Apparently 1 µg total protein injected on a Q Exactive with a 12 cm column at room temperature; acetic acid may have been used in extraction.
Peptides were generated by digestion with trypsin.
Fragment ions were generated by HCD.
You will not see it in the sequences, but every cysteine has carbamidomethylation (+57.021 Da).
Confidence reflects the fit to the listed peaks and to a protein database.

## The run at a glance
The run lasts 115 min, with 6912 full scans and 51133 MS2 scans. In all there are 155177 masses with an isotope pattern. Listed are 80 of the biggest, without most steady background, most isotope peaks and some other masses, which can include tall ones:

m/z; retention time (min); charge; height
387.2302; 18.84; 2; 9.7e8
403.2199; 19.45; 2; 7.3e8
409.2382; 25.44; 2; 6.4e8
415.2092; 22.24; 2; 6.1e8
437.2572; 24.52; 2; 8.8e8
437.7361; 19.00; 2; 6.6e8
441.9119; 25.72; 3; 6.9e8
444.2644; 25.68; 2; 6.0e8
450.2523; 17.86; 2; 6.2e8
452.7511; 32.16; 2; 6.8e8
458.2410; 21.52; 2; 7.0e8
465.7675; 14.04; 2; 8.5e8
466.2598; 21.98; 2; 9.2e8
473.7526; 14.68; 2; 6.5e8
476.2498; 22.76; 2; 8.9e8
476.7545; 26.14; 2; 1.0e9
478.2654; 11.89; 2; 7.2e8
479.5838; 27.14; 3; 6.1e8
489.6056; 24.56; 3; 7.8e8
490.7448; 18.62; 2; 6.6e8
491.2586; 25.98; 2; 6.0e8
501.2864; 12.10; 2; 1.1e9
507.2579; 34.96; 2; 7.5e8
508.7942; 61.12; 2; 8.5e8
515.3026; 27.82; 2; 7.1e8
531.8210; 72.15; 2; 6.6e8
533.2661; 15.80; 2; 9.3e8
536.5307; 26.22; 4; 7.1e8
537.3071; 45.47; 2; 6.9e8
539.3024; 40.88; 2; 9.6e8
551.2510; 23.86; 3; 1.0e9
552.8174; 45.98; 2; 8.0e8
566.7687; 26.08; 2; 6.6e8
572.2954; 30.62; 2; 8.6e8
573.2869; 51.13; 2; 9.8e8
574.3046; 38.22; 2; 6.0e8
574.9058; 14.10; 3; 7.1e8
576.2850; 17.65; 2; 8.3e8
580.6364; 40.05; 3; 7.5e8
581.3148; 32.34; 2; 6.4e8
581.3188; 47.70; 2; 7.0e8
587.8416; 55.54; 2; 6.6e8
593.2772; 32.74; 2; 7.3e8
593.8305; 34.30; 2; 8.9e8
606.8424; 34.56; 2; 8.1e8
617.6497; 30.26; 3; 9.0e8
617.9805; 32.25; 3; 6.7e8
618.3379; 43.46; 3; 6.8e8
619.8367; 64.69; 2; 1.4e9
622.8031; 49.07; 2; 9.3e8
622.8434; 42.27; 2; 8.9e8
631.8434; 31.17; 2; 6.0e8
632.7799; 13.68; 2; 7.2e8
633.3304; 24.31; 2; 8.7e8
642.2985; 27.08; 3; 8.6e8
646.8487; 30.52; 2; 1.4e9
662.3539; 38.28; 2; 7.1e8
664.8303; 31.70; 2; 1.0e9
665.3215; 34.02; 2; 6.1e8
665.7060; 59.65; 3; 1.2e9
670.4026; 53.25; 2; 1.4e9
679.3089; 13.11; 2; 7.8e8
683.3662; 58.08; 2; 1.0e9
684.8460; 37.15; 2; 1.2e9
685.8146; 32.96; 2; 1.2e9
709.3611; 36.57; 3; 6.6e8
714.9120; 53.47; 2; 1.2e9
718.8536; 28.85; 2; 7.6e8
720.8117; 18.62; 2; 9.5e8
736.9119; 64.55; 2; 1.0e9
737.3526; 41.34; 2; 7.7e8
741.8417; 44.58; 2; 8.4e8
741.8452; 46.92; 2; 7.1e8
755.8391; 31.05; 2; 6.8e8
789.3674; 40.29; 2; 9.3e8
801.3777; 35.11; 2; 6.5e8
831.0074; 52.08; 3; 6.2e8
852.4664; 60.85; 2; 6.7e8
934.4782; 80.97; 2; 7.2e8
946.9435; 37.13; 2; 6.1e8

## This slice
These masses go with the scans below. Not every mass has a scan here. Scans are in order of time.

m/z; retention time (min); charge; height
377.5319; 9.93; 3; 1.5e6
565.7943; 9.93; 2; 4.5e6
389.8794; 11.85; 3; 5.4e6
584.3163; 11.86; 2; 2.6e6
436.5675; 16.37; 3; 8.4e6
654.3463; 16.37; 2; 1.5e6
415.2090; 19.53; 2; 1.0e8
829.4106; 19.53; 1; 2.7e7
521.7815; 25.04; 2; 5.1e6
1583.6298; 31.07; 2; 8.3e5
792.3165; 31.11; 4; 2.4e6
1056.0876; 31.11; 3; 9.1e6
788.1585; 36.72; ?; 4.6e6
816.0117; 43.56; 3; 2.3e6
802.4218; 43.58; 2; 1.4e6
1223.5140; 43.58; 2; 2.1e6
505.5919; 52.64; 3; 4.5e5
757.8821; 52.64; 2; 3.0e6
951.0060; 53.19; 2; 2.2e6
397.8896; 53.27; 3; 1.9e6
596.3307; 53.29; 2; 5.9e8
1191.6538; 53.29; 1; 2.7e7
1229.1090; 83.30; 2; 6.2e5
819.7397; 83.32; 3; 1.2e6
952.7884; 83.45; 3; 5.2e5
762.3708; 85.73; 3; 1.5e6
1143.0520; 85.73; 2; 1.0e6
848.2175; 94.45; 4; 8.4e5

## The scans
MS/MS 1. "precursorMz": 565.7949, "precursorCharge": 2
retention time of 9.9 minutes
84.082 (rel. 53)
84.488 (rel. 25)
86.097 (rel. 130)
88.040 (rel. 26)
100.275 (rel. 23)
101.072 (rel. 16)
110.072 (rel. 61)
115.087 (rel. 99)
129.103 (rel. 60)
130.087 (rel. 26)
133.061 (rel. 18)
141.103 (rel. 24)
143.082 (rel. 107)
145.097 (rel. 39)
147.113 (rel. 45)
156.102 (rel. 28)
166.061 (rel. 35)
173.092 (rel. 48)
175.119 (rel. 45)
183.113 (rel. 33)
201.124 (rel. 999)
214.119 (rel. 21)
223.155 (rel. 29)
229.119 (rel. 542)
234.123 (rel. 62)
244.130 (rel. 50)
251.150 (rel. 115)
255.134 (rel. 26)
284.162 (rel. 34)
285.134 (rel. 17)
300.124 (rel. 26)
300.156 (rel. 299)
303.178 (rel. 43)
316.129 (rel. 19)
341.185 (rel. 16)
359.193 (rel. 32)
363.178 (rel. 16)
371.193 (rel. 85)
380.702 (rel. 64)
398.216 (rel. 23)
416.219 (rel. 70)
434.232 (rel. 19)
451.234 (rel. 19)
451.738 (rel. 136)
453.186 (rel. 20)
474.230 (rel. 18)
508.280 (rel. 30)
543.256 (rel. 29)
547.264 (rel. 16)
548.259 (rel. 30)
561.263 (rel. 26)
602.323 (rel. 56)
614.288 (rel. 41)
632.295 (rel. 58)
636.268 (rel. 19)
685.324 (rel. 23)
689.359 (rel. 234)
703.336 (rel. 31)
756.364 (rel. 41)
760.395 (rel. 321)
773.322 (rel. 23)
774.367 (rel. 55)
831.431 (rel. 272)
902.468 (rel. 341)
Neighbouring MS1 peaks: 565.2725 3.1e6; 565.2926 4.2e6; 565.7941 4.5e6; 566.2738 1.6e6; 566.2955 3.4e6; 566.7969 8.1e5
Fragment matches:
imm K-NH3: 84.082
imm L/I: 86.097
a1: 88.040
AA-CO internal: 115.087
y1-H2O: 129.103
y1-NH3: 130.087
AA internal: 143.082
y1: 147.113
a2: 201.124
AAA internal: 214.119
b2: 229.119
y2-H2O: 244.130
b3: 300.156
y3-H2O: 341.185
y3: 359.193
b4: 371.193
y7²⁺: 380.702
y8²⁺: 416.219
y9²⁺: 451.738
y10²⁺: 508.280
y5: 602.323
y6: 689.359
y7: 760.395
y8: 831.431
y9: 902.468
Matches:
1. DIAAASSRPDK, 99%

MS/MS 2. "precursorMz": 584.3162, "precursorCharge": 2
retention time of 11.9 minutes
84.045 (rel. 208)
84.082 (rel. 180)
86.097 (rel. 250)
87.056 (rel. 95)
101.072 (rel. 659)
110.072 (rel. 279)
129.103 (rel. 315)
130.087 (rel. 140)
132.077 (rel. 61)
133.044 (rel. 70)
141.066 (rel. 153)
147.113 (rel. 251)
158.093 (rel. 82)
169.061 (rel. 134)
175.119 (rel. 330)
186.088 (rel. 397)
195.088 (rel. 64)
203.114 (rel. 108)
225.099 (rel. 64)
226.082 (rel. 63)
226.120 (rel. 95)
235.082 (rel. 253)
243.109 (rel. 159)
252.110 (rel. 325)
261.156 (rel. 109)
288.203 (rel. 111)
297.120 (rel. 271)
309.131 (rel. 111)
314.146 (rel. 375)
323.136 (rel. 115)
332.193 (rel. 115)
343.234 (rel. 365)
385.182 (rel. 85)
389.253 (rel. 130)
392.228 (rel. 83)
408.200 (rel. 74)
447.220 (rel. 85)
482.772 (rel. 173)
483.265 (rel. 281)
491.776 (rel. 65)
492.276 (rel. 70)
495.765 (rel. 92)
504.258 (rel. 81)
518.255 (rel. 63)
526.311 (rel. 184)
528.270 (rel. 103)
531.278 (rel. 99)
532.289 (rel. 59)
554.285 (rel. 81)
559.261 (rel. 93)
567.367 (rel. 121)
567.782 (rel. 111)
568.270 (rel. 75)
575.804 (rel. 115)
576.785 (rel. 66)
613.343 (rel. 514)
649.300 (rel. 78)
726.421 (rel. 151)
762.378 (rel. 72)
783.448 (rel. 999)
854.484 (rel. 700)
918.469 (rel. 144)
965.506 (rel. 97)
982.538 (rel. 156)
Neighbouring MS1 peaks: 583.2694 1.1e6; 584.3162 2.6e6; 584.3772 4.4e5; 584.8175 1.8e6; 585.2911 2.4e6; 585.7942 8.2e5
Fragment matches:
imm Q-NH3: 84.045
imm L/I: 86.097
imm N: 87.056
imm Q: 101.072
imm H: 110.072
a2: 158.093
b2-NH3: 169.061
y1: 175.119
b2: 186.088
SH internal: 225.099
NQ internal: 243.109
y2: 288.203
b3-NH3: 297.120
b3: 314.146
b4: 385.182
y3: 389.253
y7²⁺: 392.228
y9-H2O²⁺: 482.772
y9-NH3²⁺: 483.265
y9²⁺: 491.776
y9²⁺ iso1: 492.276
y4: 526.311
parent-NH3²⁺: 575.804
y5: 613.343
y6: 726.421
y7: 783.448
y8: 854.484
y9: 982.538
Matches:
1. ANQAGLSHTIR, 99%

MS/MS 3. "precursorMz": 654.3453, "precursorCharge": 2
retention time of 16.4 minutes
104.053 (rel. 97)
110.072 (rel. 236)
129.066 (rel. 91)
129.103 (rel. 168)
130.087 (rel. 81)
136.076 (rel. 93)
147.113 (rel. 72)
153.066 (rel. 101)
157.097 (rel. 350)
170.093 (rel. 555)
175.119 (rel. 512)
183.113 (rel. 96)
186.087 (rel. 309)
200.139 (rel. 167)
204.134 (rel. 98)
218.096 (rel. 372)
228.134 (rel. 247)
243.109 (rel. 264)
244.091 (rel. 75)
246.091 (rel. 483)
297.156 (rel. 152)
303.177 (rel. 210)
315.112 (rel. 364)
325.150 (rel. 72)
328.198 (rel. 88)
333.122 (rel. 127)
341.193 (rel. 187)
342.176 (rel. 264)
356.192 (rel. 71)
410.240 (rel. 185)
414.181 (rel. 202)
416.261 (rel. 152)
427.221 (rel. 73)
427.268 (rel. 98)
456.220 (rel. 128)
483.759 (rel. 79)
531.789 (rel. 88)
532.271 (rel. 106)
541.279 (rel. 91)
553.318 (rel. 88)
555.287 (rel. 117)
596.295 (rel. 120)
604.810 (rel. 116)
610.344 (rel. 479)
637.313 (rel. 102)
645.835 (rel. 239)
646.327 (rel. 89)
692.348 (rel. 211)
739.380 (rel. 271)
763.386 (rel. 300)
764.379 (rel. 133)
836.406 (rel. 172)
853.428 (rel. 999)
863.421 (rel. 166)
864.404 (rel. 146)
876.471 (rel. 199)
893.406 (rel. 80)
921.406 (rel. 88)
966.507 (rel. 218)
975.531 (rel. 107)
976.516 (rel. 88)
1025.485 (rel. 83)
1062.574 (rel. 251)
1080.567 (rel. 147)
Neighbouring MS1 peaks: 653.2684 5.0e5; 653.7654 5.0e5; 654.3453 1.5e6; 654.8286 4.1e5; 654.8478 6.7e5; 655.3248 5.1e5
Fragment matches:
imm H: 110.072
GA internal: 129.066
a2: 129.103
b2: 157.097
y1: 175.119
AN internal: 186.087
a3: 200.139
b3: 228.134
GAN internal: 243.109
NE internal: 244.091
y2: 303.177
b4-NH3: 325.150
b4: 342.176
GANI internal: 356.192
y3: 416.261
y7²⁺: 427.221
y8²⁺: 483.759
y9-NH3²⁺: 532.271
y4: 553.318
y11-NH3²⁺: 596.295
y11²⁺: 604.810
y5: 610.344
parent-NH3²⁺: 645.835
y6: 739.380
y7-NH3: 836.406
y7: 853.428
y8: 966.507
y9: 1080.567
Matches:
1. VGANINEGHLQR, 99%

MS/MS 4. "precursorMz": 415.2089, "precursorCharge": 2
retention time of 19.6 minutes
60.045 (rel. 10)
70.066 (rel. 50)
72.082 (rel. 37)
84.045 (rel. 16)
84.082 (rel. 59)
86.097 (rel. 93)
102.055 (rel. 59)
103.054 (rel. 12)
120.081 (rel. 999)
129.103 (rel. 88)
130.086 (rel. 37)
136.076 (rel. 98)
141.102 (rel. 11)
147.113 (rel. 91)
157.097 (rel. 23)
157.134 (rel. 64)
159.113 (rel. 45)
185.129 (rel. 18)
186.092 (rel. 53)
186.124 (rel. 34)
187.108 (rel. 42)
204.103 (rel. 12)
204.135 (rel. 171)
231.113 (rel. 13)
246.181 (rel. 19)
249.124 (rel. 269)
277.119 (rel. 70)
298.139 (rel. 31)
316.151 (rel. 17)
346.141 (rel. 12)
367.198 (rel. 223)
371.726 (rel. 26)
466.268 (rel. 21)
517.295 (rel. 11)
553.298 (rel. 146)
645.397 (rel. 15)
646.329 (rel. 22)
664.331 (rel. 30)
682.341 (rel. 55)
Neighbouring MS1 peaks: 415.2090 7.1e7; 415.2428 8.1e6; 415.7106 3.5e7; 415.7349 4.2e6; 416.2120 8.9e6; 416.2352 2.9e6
Fragment matches:
imm S: 60.045
imm V: 72.082
imm E-H2O: 84.045
imm K-NH3: 84.082
imm E: 102.055
imm F: 120.081
y1-H2O: 129.103
y1-NH3: 130.086
imm Y: 136.076
y1: 147.113
y2-H2O: 186.124
y2-NH3: 187.108
y2: 204.135
a2: 249.124
b2: 277.119
ESV-H2O internal: 298.139
ESV internal: 316.151
b3-H2O: 346.141
y3: 367.198
y4: 466.268
y5: 553.298
y6-H2O: 664.331
y6: 682.341
Matches:
1. FESVYGK, 99%

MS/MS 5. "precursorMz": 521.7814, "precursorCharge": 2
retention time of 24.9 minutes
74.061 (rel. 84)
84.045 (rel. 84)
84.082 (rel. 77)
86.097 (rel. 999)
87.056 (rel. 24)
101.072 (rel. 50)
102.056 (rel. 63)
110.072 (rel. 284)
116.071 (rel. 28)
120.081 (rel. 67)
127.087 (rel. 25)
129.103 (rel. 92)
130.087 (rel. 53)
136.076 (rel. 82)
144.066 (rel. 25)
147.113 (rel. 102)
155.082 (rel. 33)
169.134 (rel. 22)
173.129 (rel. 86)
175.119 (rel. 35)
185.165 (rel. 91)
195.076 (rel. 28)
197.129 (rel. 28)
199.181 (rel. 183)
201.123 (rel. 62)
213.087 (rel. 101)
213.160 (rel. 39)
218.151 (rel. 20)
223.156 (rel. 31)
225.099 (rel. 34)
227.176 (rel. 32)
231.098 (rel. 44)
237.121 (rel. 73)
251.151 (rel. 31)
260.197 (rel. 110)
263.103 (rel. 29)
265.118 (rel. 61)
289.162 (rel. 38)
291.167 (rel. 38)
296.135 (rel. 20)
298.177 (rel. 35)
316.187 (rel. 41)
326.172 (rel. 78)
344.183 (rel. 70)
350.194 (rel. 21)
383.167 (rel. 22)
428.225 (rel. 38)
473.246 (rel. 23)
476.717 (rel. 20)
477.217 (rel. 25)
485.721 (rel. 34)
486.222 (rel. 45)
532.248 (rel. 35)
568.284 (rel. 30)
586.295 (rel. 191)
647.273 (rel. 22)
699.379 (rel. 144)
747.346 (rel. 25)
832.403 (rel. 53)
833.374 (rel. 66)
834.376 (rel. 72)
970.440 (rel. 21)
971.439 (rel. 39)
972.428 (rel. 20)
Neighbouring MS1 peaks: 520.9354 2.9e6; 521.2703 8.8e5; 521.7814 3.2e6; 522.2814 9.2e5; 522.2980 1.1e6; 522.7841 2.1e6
Fragment matches:
imm T: 74.061
imm K-NH3: 84.082
imm L/I: 86.097
imm H: 110.072
a1: 116.071
y1-H2O: 129.103
y1-NH3: 130.087
b1: 144.066
y1: 147.113
SL-CO internal: 173.129
LI-CO internal: 199.181
SL internal: 201.123
b2-H2O: 213.087
HS internal: 225.099
LI internal: 227.176
b2: 231.098
y3: 291.167
GTH internal: 296.135
a3: 316.187
b3-H2O: 326.172
b3: 344.183
y7²⁺: 350.194
GTHS internal: 383.167
y4: 428.225
y6-H2O: 568.284
y6: 586.295
y7: 699.379
Matches:
1. (ac)-TSLIGTHSGK, 99%

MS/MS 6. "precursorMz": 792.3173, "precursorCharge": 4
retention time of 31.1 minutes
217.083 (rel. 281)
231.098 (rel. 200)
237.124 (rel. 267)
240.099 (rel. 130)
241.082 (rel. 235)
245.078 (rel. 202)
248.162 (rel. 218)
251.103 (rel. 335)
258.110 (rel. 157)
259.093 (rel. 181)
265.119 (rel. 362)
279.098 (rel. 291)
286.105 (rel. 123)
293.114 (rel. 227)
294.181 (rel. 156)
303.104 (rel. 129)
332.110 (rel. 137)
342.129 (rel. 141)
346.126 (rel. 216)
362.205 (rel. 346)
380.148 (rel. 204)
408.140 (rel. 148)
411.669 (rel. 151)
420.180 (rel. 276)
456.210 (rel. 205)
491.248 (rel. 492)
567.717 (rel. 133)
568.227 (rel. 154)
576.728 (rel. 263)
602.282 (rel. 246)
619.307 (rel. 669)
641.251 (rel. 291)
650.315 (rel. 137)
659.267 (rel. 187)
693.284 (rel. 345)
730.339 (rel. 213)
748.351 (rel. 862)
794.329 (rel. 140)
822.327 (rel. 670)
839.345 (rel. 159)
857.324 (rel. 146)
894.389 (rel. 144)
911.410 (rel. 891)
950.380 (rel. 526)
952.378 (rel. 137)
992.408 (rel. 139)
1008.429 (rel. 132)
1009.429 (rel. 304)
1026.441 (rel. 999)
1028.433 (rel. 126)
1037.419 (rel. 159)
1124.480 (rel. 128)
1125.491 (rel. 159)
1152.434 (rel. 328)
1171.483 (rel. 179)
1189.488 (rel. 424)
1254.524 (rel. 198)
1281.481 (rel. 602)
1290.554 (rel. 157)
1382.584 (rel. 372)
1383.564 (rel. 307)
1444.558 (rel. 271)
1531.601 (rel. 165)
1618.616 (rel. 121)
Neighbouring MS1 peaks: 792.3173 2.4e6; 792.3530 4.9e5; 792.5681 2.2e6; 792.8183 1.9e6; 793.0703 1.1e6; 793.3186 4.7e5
Fragment matches:
SE internal: 217.083
ET internal: 231.098
y4-H2O²⁺: 237.124
EQ-H2O internal: 240.099
EE-H2O internal: 241.082
DE internal: 245.078
y2: 248.162
YS internal: 251.103
EQ internal: 258.110
EE internal: 259.093
a2: 265.119
YD internal: 279.098
b2: 293.114
SDE internal: 332.110
SEE internal: 346.126
y3: 362.205
EYS internal: 380.148
DEY internal: 408.140
b6²⁺: 411.669
y7²⁺: 456.210
y4: 491.248
b9-H2O²⁺: 567.717
b9²⁺: 576.728
y5-NH3: 602.282
y5: 619.307
b10²⁺: 641.251
b5: 693.284
y6-H2O: 730.339
y6: 748.351
a6: 794.329
b6: 822.327
y7-NH3: 894.389
y7: 911.410
b7: 950.380
y8-H2O: 1008.429
a8: 1009.429
y8: 1026.441
b8: 1037.419
b9: 1152.434
y9-H2O: 1171.483
b10: 1281.481
y10: 1290.554
b11: 1444.558
b12: 1531.601
b13: 1618.616
Matches:
1. YERDEEQSDEYSSEETYDYEQENTK, 99%

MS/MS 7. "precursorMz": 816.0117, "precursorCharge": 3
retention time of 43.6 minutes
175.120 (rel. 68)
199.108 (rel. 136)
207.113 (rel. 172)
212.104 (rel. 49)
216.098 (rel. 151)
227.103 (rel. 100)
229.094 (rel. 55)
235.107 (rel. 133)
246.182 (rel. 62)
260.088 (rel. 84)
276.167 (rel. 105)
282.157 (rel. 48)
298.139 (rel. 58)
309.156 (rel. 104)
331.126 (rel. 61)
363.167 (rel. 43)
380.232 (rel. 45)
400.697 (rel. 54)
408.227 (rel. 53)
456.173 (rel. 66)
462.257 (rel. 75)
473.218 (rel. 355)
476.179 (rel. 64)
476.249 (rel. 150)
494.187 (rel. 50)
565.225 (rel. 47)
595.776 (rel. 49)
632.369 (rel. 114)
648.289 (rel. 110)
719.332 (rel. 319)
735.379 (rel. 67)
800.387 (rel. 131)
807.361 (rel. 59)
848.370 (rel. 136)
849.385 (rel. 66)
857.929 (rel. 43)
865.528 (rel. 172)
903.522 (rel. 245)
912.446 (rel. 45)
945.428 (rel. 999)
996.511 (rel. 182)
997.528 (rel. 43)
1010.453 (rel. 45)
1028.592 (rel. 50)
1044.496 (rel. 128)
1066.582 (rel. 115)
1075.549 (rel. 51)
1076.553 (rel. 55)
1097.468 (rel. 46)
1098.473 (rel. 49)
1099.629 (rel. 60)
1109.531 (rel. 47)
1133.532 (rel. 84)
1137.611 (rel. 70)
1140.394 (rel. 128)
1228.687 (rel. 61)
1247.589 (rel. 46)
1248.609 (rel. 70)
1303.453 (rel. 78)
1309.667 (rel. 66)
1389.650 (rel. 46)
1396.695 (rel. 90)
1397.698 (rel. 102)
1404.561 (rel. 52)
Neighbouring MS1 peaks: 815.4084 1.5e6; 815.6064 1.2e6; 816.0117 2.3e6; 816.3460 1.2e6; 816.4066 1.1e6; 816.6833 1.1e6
Fragment matches:
y1: 175.120
PE-CO internal: 199.108
FS-CO internal: 207.113
b2: 216.098
PE internal: 227.103
FS internal: 235.107
y2: 276.167
PEA internal: 298.139
b3: 363.167
y9²⁺: 473.218
y4: 476.249
b5: 565.225
y6: 648.289
y7: 719.332
y8: 848.370
y9: 945.428
y10: 1044.496
b10: 1140.394
b11: 1303.453
Matches:
1. SQFSDDETDDYVVPEAGDAETR, 99%

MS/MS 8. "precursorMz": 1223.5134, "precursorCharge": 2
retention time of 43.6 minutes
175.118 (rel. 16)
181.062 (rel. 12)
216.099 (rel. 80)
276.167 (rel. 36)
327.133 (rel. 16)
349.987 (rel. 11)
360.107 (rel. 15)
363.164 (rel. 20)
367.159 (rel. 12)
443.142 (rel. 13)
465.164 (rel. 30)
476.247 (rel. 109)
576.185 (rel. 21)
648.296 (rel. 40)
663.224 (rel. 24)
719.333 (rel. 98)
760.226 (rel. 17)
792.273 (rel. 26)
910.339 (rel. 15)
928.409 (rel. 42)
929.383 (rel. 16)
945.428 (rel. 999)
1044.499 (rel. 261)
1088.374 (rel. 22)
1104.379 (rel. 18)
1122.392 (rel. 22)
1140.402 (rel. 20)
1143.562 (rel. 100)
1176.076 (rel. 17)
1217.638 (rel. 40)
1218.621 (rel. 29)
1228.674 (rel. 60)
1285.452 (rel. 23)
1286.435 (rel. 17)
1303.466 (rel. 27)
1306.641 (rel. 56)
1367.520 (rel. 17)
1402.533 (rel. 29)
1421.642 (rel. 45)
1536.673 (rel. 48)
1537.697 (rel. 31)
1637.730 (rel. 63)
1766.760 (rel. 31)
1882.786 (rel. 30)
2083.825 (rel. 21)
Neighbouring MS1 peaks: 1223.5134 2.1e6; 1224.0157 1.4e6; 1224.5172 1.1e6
Same neutral mass as scan 7, at another charge and at about the same time. Recurring here: scan 7's b11, y1, y2, y4, y6, y7, y9 and y10.
Fragment matches:
y1: 175.118
b2: 216.099
y2: 276.167
b3: 363.164
FSDD internal: 465.164
y4: 476.247
y6: 648.296
b6-NH3: 663.224
y7: 719.333
b7-NH3: 792.273
b8: 910.339
y9-NH3: 928.409
y9: 945.428
y10: 1044.499
b10-H2O: 1122.392
b10: 1140.402
y11: 1143.562
b11-H2O: 1285.452
b11-NH3: 1286.435
b11: 1303.466
y12: 1306.641
b12: 1402.533
y13: 1421.642
y14: 1536.673
y15: 1637.730
y16: 1766.760
y19: 2083.825
Matches:
1. SQFSDDETDDYVVPEAGDAETR, 99%

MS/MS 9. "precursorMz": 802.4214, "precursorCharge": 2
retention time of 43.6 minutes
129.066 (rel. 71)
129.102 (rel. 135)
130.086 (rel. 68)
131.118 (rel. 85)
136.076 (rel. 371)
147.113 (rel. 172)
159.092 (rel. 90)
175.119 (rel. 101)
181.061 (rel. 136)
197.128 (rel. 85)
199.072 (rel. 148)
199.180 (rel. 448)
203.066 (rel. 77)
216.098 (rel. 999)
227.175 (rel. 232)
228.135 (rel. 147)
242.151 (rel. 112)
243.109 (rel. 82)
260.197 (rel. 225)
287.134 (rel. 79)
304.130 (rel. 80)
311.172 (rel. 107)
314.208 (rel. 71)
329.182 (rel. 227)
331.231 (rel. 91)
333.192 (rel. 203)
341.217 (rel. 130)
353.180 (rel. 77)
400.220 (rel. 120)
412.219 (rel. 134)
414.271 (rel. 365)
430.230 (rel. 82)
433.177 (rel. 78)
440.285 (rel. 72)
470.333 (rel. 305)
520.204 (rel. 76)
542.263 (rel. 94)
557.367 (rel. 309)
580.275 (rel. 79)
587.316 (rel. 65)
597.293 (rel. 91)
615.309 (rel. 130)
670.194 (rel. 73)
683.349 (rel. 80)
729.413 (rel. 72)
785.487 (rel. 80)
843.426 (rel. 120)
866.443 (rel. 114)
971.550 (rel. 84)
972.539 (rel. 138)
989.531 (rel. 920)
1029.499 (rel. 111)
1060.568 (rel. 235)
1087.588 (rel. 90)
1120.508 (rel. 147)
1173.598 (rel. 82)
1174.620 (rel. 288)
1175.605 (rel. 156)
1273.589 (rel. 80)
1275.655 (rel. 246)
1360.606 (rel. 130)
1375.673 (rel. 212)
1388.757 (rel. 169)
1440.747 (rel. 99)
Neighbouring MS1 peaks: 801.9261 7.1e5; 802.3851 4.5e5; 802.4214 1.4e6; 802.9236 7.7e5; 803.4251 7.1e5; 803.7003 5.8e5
Fragment matches:
y1-H2O: 129.102
y1-NH3: 130.086
imm Y: 136.076
y1: 147.113
b2-NH3: 199.072
LL-CO internal: 199.180
DS internal: 203.066
b2: 216.098
LL internal: 227.175
QL internal: 242.151
y2: 260.197
TNA internal: 287.134
b3-H2O: 311.172
b3: 329.182
LTNA internal: 400.220
b4-H2O: 412.219
b4: 430.230
y4: 470.333
PYGDS internal: 520.204
y5: 557.367
a6: 587.316
b6-H2O: 597.293
b6: 615.309
y7: 729.413
y9: 989.531
y10: 1060.568
y11: 1174.620
y12: 1275.655
y13: 1388.757
Matches:
1. SQLTNAPYGDSPLLK, 99%

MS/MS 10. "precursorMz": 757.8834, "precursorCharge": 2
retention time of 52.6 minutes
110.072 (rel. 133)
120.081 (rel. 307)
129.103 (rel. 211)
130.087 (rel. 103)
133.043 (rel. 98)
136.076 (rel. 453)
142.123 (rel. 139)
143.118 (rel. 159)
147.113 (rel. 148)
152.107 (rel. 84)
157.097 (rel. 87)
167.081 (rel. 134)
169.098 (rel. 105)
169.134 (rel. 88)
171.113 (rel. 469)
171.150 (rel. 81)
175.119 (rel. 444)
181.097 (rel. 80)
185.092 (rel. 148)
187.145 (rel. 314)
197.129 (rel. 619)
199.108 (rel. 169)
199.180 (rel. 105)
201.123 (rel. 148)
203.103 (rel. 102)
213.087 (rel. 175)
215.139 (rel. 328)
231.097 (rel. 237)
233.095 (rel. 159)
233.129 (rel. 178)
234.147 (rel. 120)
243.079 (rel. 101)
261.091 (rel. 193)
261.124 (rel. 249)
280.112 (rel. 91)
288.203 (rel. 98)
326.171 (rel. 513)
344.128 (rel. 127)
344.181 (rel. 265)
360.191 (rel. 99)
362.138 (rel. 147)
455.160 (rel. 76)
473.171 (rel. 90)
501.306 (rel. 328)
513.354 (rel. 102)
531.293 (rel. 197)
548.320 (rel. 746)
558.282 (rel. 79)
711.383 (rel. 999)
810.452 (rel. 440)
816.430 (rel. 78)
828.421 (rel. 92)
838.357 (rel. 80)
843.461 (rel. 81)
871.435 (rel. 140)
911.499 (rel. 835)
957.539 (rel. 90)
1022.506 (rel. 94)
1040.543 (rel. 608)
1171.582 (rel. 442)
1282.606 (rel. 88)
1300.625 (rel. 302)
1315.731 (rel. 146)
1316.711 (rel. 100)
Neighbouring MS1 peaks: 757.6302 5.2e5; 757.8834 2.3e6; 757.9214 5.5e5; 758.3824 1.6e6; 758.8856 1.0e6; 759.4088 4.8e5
Fragment matches:
imm Y: 136.076
y1: 175.119
a2: 187.145
b2-H2O: 197.129
TV internal: 201.123
TE-CO internal: 203.103
TE-H2O internal: 213.087
b2: 215.139
TE internal: 231.097
EM-CO internal: 233.095
YP-CO internal: 233.129
EM-H2O internal: 243.079
EM internal: 261.091
YP internal: 261.124
y2: 288.203
b3-H2O: 326.171
TEM-H2O internal: 344.128
b3: 344.181
VYP internal: 360.191
TEM internal: 362.138
y4-NH3: 531.293
y4: 548.320
y5: 711.383
y6: 810.452
y7: 911.499
y8: 1040.543
y9: 1171.582
y10-H2O: 1282.606
y10: 1300.625
Matches:
1. LTEMETVYPYIR, 99%

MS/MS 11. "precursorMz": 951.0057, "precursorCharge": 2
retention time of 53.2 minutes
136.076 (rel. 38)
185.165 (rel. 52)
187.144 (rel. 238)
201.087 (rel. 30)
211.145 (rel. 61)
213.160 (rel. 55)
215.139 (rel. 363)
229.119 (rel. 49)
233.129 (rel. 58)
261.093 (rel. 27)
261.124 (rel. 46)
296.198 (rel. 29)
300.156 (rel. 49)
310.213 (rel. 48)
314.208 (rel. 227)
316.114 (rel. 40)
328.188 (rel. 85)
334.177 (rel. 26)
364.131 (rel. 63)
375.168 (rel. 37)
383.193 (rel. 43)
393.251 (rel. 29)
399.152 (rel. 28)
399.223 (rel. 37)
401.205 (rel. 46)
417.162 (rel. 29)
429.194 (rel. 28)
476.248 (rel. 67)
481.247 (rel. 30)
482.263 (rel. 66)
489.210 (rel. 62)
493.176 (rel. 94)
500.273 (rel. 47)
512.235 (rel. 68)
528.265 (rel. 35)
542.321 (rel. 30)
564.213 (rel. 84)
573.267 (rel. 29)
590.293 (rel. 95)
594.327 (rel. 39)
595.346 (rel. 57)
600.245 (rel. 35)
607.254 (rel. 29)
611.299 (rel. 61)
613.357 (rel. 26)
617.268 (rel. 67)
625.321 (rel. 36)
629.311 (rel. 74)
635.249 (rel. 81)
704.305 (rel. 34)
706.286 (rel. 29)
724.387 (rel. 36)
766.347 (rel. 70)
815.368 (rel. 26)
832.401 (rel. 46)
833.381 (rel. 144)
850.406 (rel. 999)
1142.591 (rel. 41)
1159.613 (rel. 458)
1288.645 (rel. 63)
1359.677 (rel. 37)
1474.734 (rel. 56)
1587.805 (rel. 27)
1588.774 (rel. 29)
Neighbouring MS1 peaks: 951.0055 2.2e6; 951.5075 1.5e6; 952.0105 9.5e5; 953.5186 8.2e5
Fragment matches:
imm Y: 136.076
IV-CO internal: 185.165
a2: 187.144
AE internal: 201.087
PL internal: 211.145
IV internal: 213.160
b2: 215.139
ID internal: 229.119
PY-CO internal: 233.129
PY internal: 261.124
b3-H2O: 296.198
IDA internal: 300.156
PLV internal: 310.213
b3: 314.208
DAE internal: 316.114
VID internal: 328.188
PYN internal: 375.168
VIDA internal: 399.223
y4: 476.248
PYNN internal: 489.210
b5: 542.321
y5-NH3: 573.267
y5: 590.293
b6-H2O: 595.346
b6: 613.357
PYNNQ internal: 617.268
PYNNQS internal: 704.305
b7-H2O: 724.387
y7-H2O: 832.401
y7-NH3: 833.381
y7: 850.406
y10-NH3: 1142.591
y10: 1159.613
y11: 1288.645
y14: 1587.805
Matches:
1. TIVIDAEPLVPYNNQSK, 99%

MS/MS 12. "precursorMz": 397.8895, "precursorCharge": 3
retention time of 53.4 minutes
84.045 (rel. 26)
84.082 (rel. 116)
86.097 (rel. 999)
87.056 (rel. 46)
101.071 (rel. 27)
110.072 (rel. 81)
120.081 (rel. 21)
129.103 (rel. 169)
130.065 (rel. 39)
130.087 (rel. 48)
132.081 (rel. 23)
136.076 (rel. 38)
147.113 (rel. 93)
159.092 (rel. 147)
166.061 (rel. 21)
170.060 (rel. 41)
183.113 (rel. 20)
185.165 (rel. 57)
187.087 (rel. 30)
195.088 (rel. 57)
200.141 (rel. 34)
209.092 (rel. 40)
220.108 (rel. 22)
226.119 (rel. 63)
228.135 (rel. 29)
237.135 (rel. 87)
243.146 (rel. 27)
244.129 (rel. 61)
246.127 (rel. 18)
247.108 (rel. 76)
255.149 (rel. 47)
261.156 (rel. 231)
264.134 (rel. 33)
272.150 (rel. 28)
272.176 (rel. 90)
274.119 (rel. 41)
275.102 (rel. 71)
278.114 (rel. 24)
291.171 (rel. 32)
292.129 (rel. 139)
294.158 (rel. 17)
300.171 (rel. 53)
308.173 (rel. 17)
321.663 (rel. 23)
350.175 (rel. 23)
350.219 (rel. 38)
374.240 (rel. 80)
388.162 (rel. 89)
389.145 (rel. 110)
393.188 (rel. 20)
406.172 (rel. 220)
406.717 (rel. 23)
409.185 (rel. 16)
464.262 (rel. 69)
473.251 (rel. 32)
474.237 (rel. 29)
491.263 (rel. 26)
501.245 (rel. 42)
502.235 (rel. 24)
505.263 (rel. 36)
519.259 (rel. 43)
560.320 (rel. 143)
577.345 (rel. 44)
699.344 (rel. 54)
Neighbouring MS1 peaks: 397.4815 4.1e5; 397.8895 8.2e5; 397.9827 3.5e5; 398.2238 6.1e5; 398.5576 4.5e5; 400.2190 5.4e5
Fragment matches:
imm Q-NH3: 84.045
imm K-NH3: 84.082
imm L/I: 86.097
imm N: 87.056
a1: 101.071
y1-H2O: 129.103
y1-NH3: 130.087
imm Y: 136.076
y1: 147.113
imm W: 159.092
NI-CO internal: 200.141
NI internal: 228.135
y2-H2O: 243.146
y2-NH3: 244.129
y2: 261.156
a2: 264.134
y4-NH3²⁺: 272.150
IW-CO internal: 272.176
b2-H2O: 274.119
b2-NH3: 275.102
YN internal: 278.114
b2: 292.129
IW internal: 300.171
y3: 374.240
b3-H2O: 388.162
b3-NH3: 389.145
b3: 406.172
a4: 491.263
b4-H2O: 501.245
b4-NH3: 502.235
b4: 519.259
y4: 560.320
Matches:
1. QYNIIWLNK, 99%

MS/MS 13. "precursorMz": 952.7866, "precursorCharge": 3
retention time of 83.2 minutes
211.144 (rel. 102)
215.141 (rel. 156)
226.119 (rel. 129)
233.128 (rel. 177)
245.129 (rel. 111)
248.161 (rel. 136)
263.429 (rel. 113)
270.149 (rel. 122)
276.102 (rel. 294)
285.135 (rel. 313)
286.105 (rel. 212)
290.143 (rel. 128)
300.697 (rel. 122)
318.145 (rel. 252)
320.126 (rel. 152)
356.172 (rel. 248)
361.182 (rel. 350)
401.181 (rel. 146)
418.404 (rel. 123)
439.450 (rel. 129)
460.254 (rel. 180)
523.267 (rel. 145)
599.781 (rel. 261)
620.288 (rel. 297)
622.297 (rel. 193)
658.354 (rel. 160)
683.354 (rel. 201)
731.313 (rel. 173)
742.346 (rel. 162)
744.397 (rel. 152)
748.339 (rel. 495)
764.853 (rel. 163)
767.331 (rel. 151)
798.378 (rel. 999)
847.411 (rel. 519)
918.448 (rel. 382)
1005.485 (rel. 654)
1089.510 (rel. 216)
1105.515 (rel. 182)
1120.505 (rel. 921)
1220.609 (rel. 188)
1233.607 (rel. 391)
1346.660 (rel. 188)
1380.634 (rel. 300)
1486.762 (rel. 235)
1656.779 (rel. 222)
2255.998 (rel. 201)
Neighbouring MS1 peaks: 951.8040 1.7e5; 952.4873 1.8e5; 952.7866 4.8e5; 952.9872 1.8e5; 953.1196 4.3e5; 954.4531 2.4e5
Fragment matches:
b2: 285.135
y2: 290.143
PYG internal: 318.145
b3: 356.172
y3: 361.182
y4: 460.254
b11-H2O²⁺: 599.781
y5: 620.288
b6: 683.354
y6-NH3: 731.313
y6: 748.339
b7: 798.378
y7: 847.411
y8: 918.448
y9: 1005.485
y10: 1120.505
y11: 1233.607
y12: 1380.634
Matches:
1. FHAVDLDPYGTASTFLDSAVQCVADR picked at isotope +1, 99%

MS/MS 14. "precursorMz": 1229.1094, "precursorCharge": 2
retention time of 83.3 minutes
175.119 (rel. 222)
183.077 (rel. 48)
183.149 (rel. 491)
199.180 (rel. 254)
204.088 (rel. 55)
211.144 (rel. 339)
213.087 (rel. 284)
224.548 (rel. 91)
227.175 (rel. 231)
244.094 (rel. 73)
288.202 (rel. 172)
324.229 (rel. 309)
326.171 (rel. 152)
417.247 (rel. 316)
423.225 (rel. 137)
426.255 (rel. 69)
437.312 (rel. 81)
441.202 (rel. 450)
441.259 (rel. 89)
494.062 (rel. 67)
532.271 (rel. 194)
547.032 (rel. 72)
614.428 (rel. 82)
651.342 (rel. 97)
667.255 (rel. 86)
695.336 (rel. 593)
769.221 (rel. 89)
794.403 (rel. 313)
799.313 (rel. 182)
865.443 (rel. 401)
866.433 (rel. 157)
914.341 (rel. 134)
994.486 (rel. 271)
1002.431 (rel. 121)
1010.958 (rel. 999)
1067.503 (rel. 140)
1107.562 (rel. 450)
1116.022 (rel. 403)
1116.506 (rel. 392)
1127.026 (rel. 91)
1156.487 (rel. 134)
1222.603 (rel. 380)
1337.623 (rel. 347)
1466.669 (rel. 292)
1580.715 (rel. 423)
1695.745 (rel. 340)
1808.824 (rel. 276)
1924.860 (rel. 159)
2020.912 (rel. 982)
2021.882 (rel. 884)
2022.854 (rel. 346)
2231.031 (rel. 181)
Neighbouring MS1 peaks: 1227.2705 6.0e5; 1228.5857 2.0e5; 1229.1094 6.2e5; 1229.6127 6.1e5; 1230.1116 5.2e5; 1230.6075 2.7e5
Fragment matches:
y1: 175.119
IP-CO internal: 183.149
a2: 199.180
IP internal: 211.144
PD internal: 213.087
b2: 227.175
NE internal: 244.094
y2: 288.202
b3: 324.229
LPD internal: 326.171
y3: 417.247
PLPD internal: 423.225
b4: 437.312
PDLD internal: 441.202
y4: 532.271
y5: 695.336
y6: 794.403
y7: 865.443
y8: 994.486
y17-NH3²⁺: 1002.431
y17²⁺: 1010.958
y18²⁺: 1067.503
y9: 1107.562
y19²⁺: 1116.022
y10: 1222.603
y11: 1337.623
y12: 1466.669
y13: 1580.715
y14: 1695.745
y15: 1808.824
y17: 2020.912
y19: 2231.031
Matches:
1. IIPLPDLDNEDDLEAVYDEIR, 99%

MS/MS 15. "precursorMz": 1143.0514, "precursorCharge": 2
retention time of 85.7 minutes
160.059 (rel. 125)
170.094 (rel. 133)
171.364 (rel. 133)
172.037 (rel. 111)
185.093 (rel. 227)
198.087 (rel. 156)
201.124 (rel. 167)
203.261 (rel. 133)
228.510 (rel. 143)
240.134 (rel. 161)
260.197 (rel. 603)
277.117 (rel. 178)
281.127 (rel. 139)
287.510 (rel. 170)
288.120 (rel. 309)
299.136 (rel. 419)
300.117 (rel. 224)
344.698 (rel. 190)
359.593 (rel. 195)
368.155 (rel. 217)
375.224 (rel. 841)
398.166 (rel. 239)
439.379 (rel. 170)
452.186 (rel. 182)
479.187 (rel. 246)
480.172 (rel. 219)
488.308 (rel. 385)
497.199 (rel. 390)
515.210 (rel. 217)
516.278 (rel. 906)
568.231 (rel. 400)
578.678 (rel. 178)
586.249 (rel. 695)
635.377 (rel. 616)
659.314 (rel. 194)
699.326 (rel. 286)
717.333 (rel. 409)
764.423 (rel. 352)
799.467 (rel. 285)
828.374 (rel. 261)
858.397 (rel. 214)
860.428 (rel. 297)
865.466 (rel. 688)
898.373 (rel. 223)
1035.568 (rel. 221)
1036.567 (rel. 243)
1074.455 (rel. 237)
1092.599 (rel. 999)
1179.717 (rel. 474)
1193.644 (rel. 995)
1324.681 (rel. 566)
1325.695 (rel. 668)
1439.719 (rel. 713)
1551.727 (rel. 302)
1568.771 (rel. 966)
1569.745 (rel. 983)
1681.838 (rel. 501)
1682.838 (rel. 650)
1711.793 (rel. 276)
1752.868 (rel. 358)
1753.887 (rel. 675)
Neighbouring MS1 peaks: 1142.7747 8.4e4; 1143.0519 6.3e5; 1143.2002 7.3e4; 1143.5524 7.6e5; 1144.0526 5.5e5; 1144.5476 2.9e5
Fragment matches:
b3-H2O: 198.087
y2: 260.197
EF internal: 277.117
SEA internal: 288.120
b4-H2O: 299.136
y3: 375.224
y4: 488.308
b6-H2O: 515.210
b7-H2O: 586.249
y5: 635.377
b8-H2O: 699.326
y6: 764.423
b9-H2O: 828.374
y7: 865.466
y9: 1035.568
y9 iso1: 1036.567
y10: 1092.599
y11: 1193.644
y12: 1324.681
y12 iso1: 1325.695
y13: 1439.719
y14-NH3: 1551.727
y15: 1681.838
y15 iso1: 1682.838
y16: 1752.868
Matches:
1. GGTTSEALEDMTGGLTEFIDLK, 99%

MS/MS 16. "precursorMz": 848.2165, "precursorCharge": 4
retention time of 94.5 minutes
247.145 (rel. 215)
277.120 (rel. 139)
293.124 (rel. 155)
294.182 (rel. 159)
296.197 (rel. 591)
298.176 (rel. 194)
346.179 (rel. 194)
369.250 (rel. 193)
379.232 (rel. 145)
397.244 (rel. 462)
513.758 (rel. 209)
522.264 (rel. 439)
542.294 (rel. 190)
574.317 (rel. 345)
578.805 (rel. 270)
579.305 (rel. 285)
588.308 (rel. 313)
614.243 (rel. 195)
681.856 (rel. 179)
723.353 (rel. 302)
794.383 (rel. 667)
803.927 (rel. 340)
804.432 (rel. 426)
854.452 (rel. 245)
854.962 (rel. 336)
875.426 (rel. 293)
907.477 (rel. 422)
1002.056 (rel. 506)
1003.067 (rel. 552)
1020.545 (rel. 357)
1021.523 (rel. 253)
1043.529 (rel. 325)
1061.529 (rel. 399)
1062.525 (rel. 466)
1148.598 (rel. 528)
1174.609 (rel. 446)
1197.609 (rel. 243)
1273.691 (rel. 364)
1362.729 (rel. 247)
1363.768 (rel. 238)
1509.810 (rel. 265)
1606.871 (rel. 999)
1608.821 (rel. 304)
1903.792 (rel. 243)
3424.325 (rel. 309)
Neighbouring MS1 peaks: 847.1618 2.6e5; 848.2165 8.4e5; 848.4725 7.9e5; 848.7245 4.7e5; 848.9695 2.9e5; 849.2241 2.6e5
Fragment matches:
b2: 247.145
FE internal: 277.120
PVV internal: 296.197
VTP internal: 298.176
ALIA internal: 369.250
PVVT internal: 397.244
b10-H2O²⁺: 522.264
b11-H2O²⁺: 578.805
b11-NH3²⁺: 579.305
y5: 723.353
y6: 794.383
y14²⁺: 803.927
y14²⁺ iso1: 804.432
y15²⁺: 854.452
y7: 907.477
y18²⁺: 1002.056
y8: 1020.545
b10-H2O: 1043.529
b10: 1061.529
b10 iso1: 1062.525
y10: 1148.598
b11: 1174.609
b12: 1273.691
y12: 1362.729
y13: 1509.810
y14: 1606.871
Matches:
1. VFEGNKPTTSIVLPVVTPFTLGALIAFYEHK picked at isotope +1, 90%

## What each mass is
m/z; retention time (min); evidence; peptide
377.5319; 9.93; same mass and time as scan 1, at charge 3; DIAAASSRPDK
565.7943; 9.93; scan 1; DIAAASSRPDK
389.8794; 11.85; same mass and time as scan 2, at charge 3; ANQAGLSHTIR
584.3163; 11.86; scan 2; ANQAGLSHTIR
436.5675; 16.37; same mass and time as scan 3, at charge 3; VGANINEGHLQR
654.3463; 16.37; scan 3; VGANINEGHLQR
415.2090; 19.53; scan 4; FESVYGK
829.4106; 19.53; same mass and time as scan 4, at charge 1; FESVYGK
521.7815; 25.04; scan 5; (ac)-TSLIGTHSGK
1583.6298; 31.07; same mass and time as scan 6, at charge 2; YERDEEQSDEYSSEETYDYEQENTK
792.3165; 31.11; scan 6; YERDEEQSDEYSSEETYDYEQENTK
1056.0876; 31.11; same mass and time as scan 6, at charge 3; YERDEEQSDEYSSEETYDYEQENTK
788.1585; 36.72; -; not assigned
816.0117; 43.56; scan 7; SQFSDDETDDYVVPEAGDAETR
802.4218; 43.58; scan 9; SQLTNAPYGDSPLLK
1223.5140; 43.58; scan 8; SQFSDDETDDYVVPEAGDAETR
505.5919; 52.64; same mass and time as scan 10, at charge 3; LTEMETVYPYIR
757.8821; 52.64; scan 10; LTEMETVYPYIR
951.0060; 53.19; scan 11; TIVIDAEPLVPYNNQSK
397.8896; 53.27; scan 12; QYNIIWLNK
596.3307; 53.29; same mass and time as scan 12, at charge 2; QYNIIWLNK
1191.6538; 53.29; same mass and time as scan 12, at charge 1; QYNIIWLNK
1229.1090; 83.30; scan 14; IIPLPDLDNEDDLEAVYDEIR
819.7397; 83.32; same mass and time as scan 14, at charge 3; IIPLPDLDNEDDLEAVYDEIR
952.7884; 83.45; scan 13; FHAVDLDPYGTASTFLDSAVQCVADR picked at isotope +1
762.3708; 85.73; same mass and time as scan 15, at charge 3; GGTTSEALEDMTGGLTEFIDLK
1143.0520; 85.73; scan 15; GGTTSEALEDMTGGLTEFIDLK
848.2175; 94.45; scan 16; VFEGNKPTTSIVLPVVTPFTLGALIAFYEHK picked at isotope +1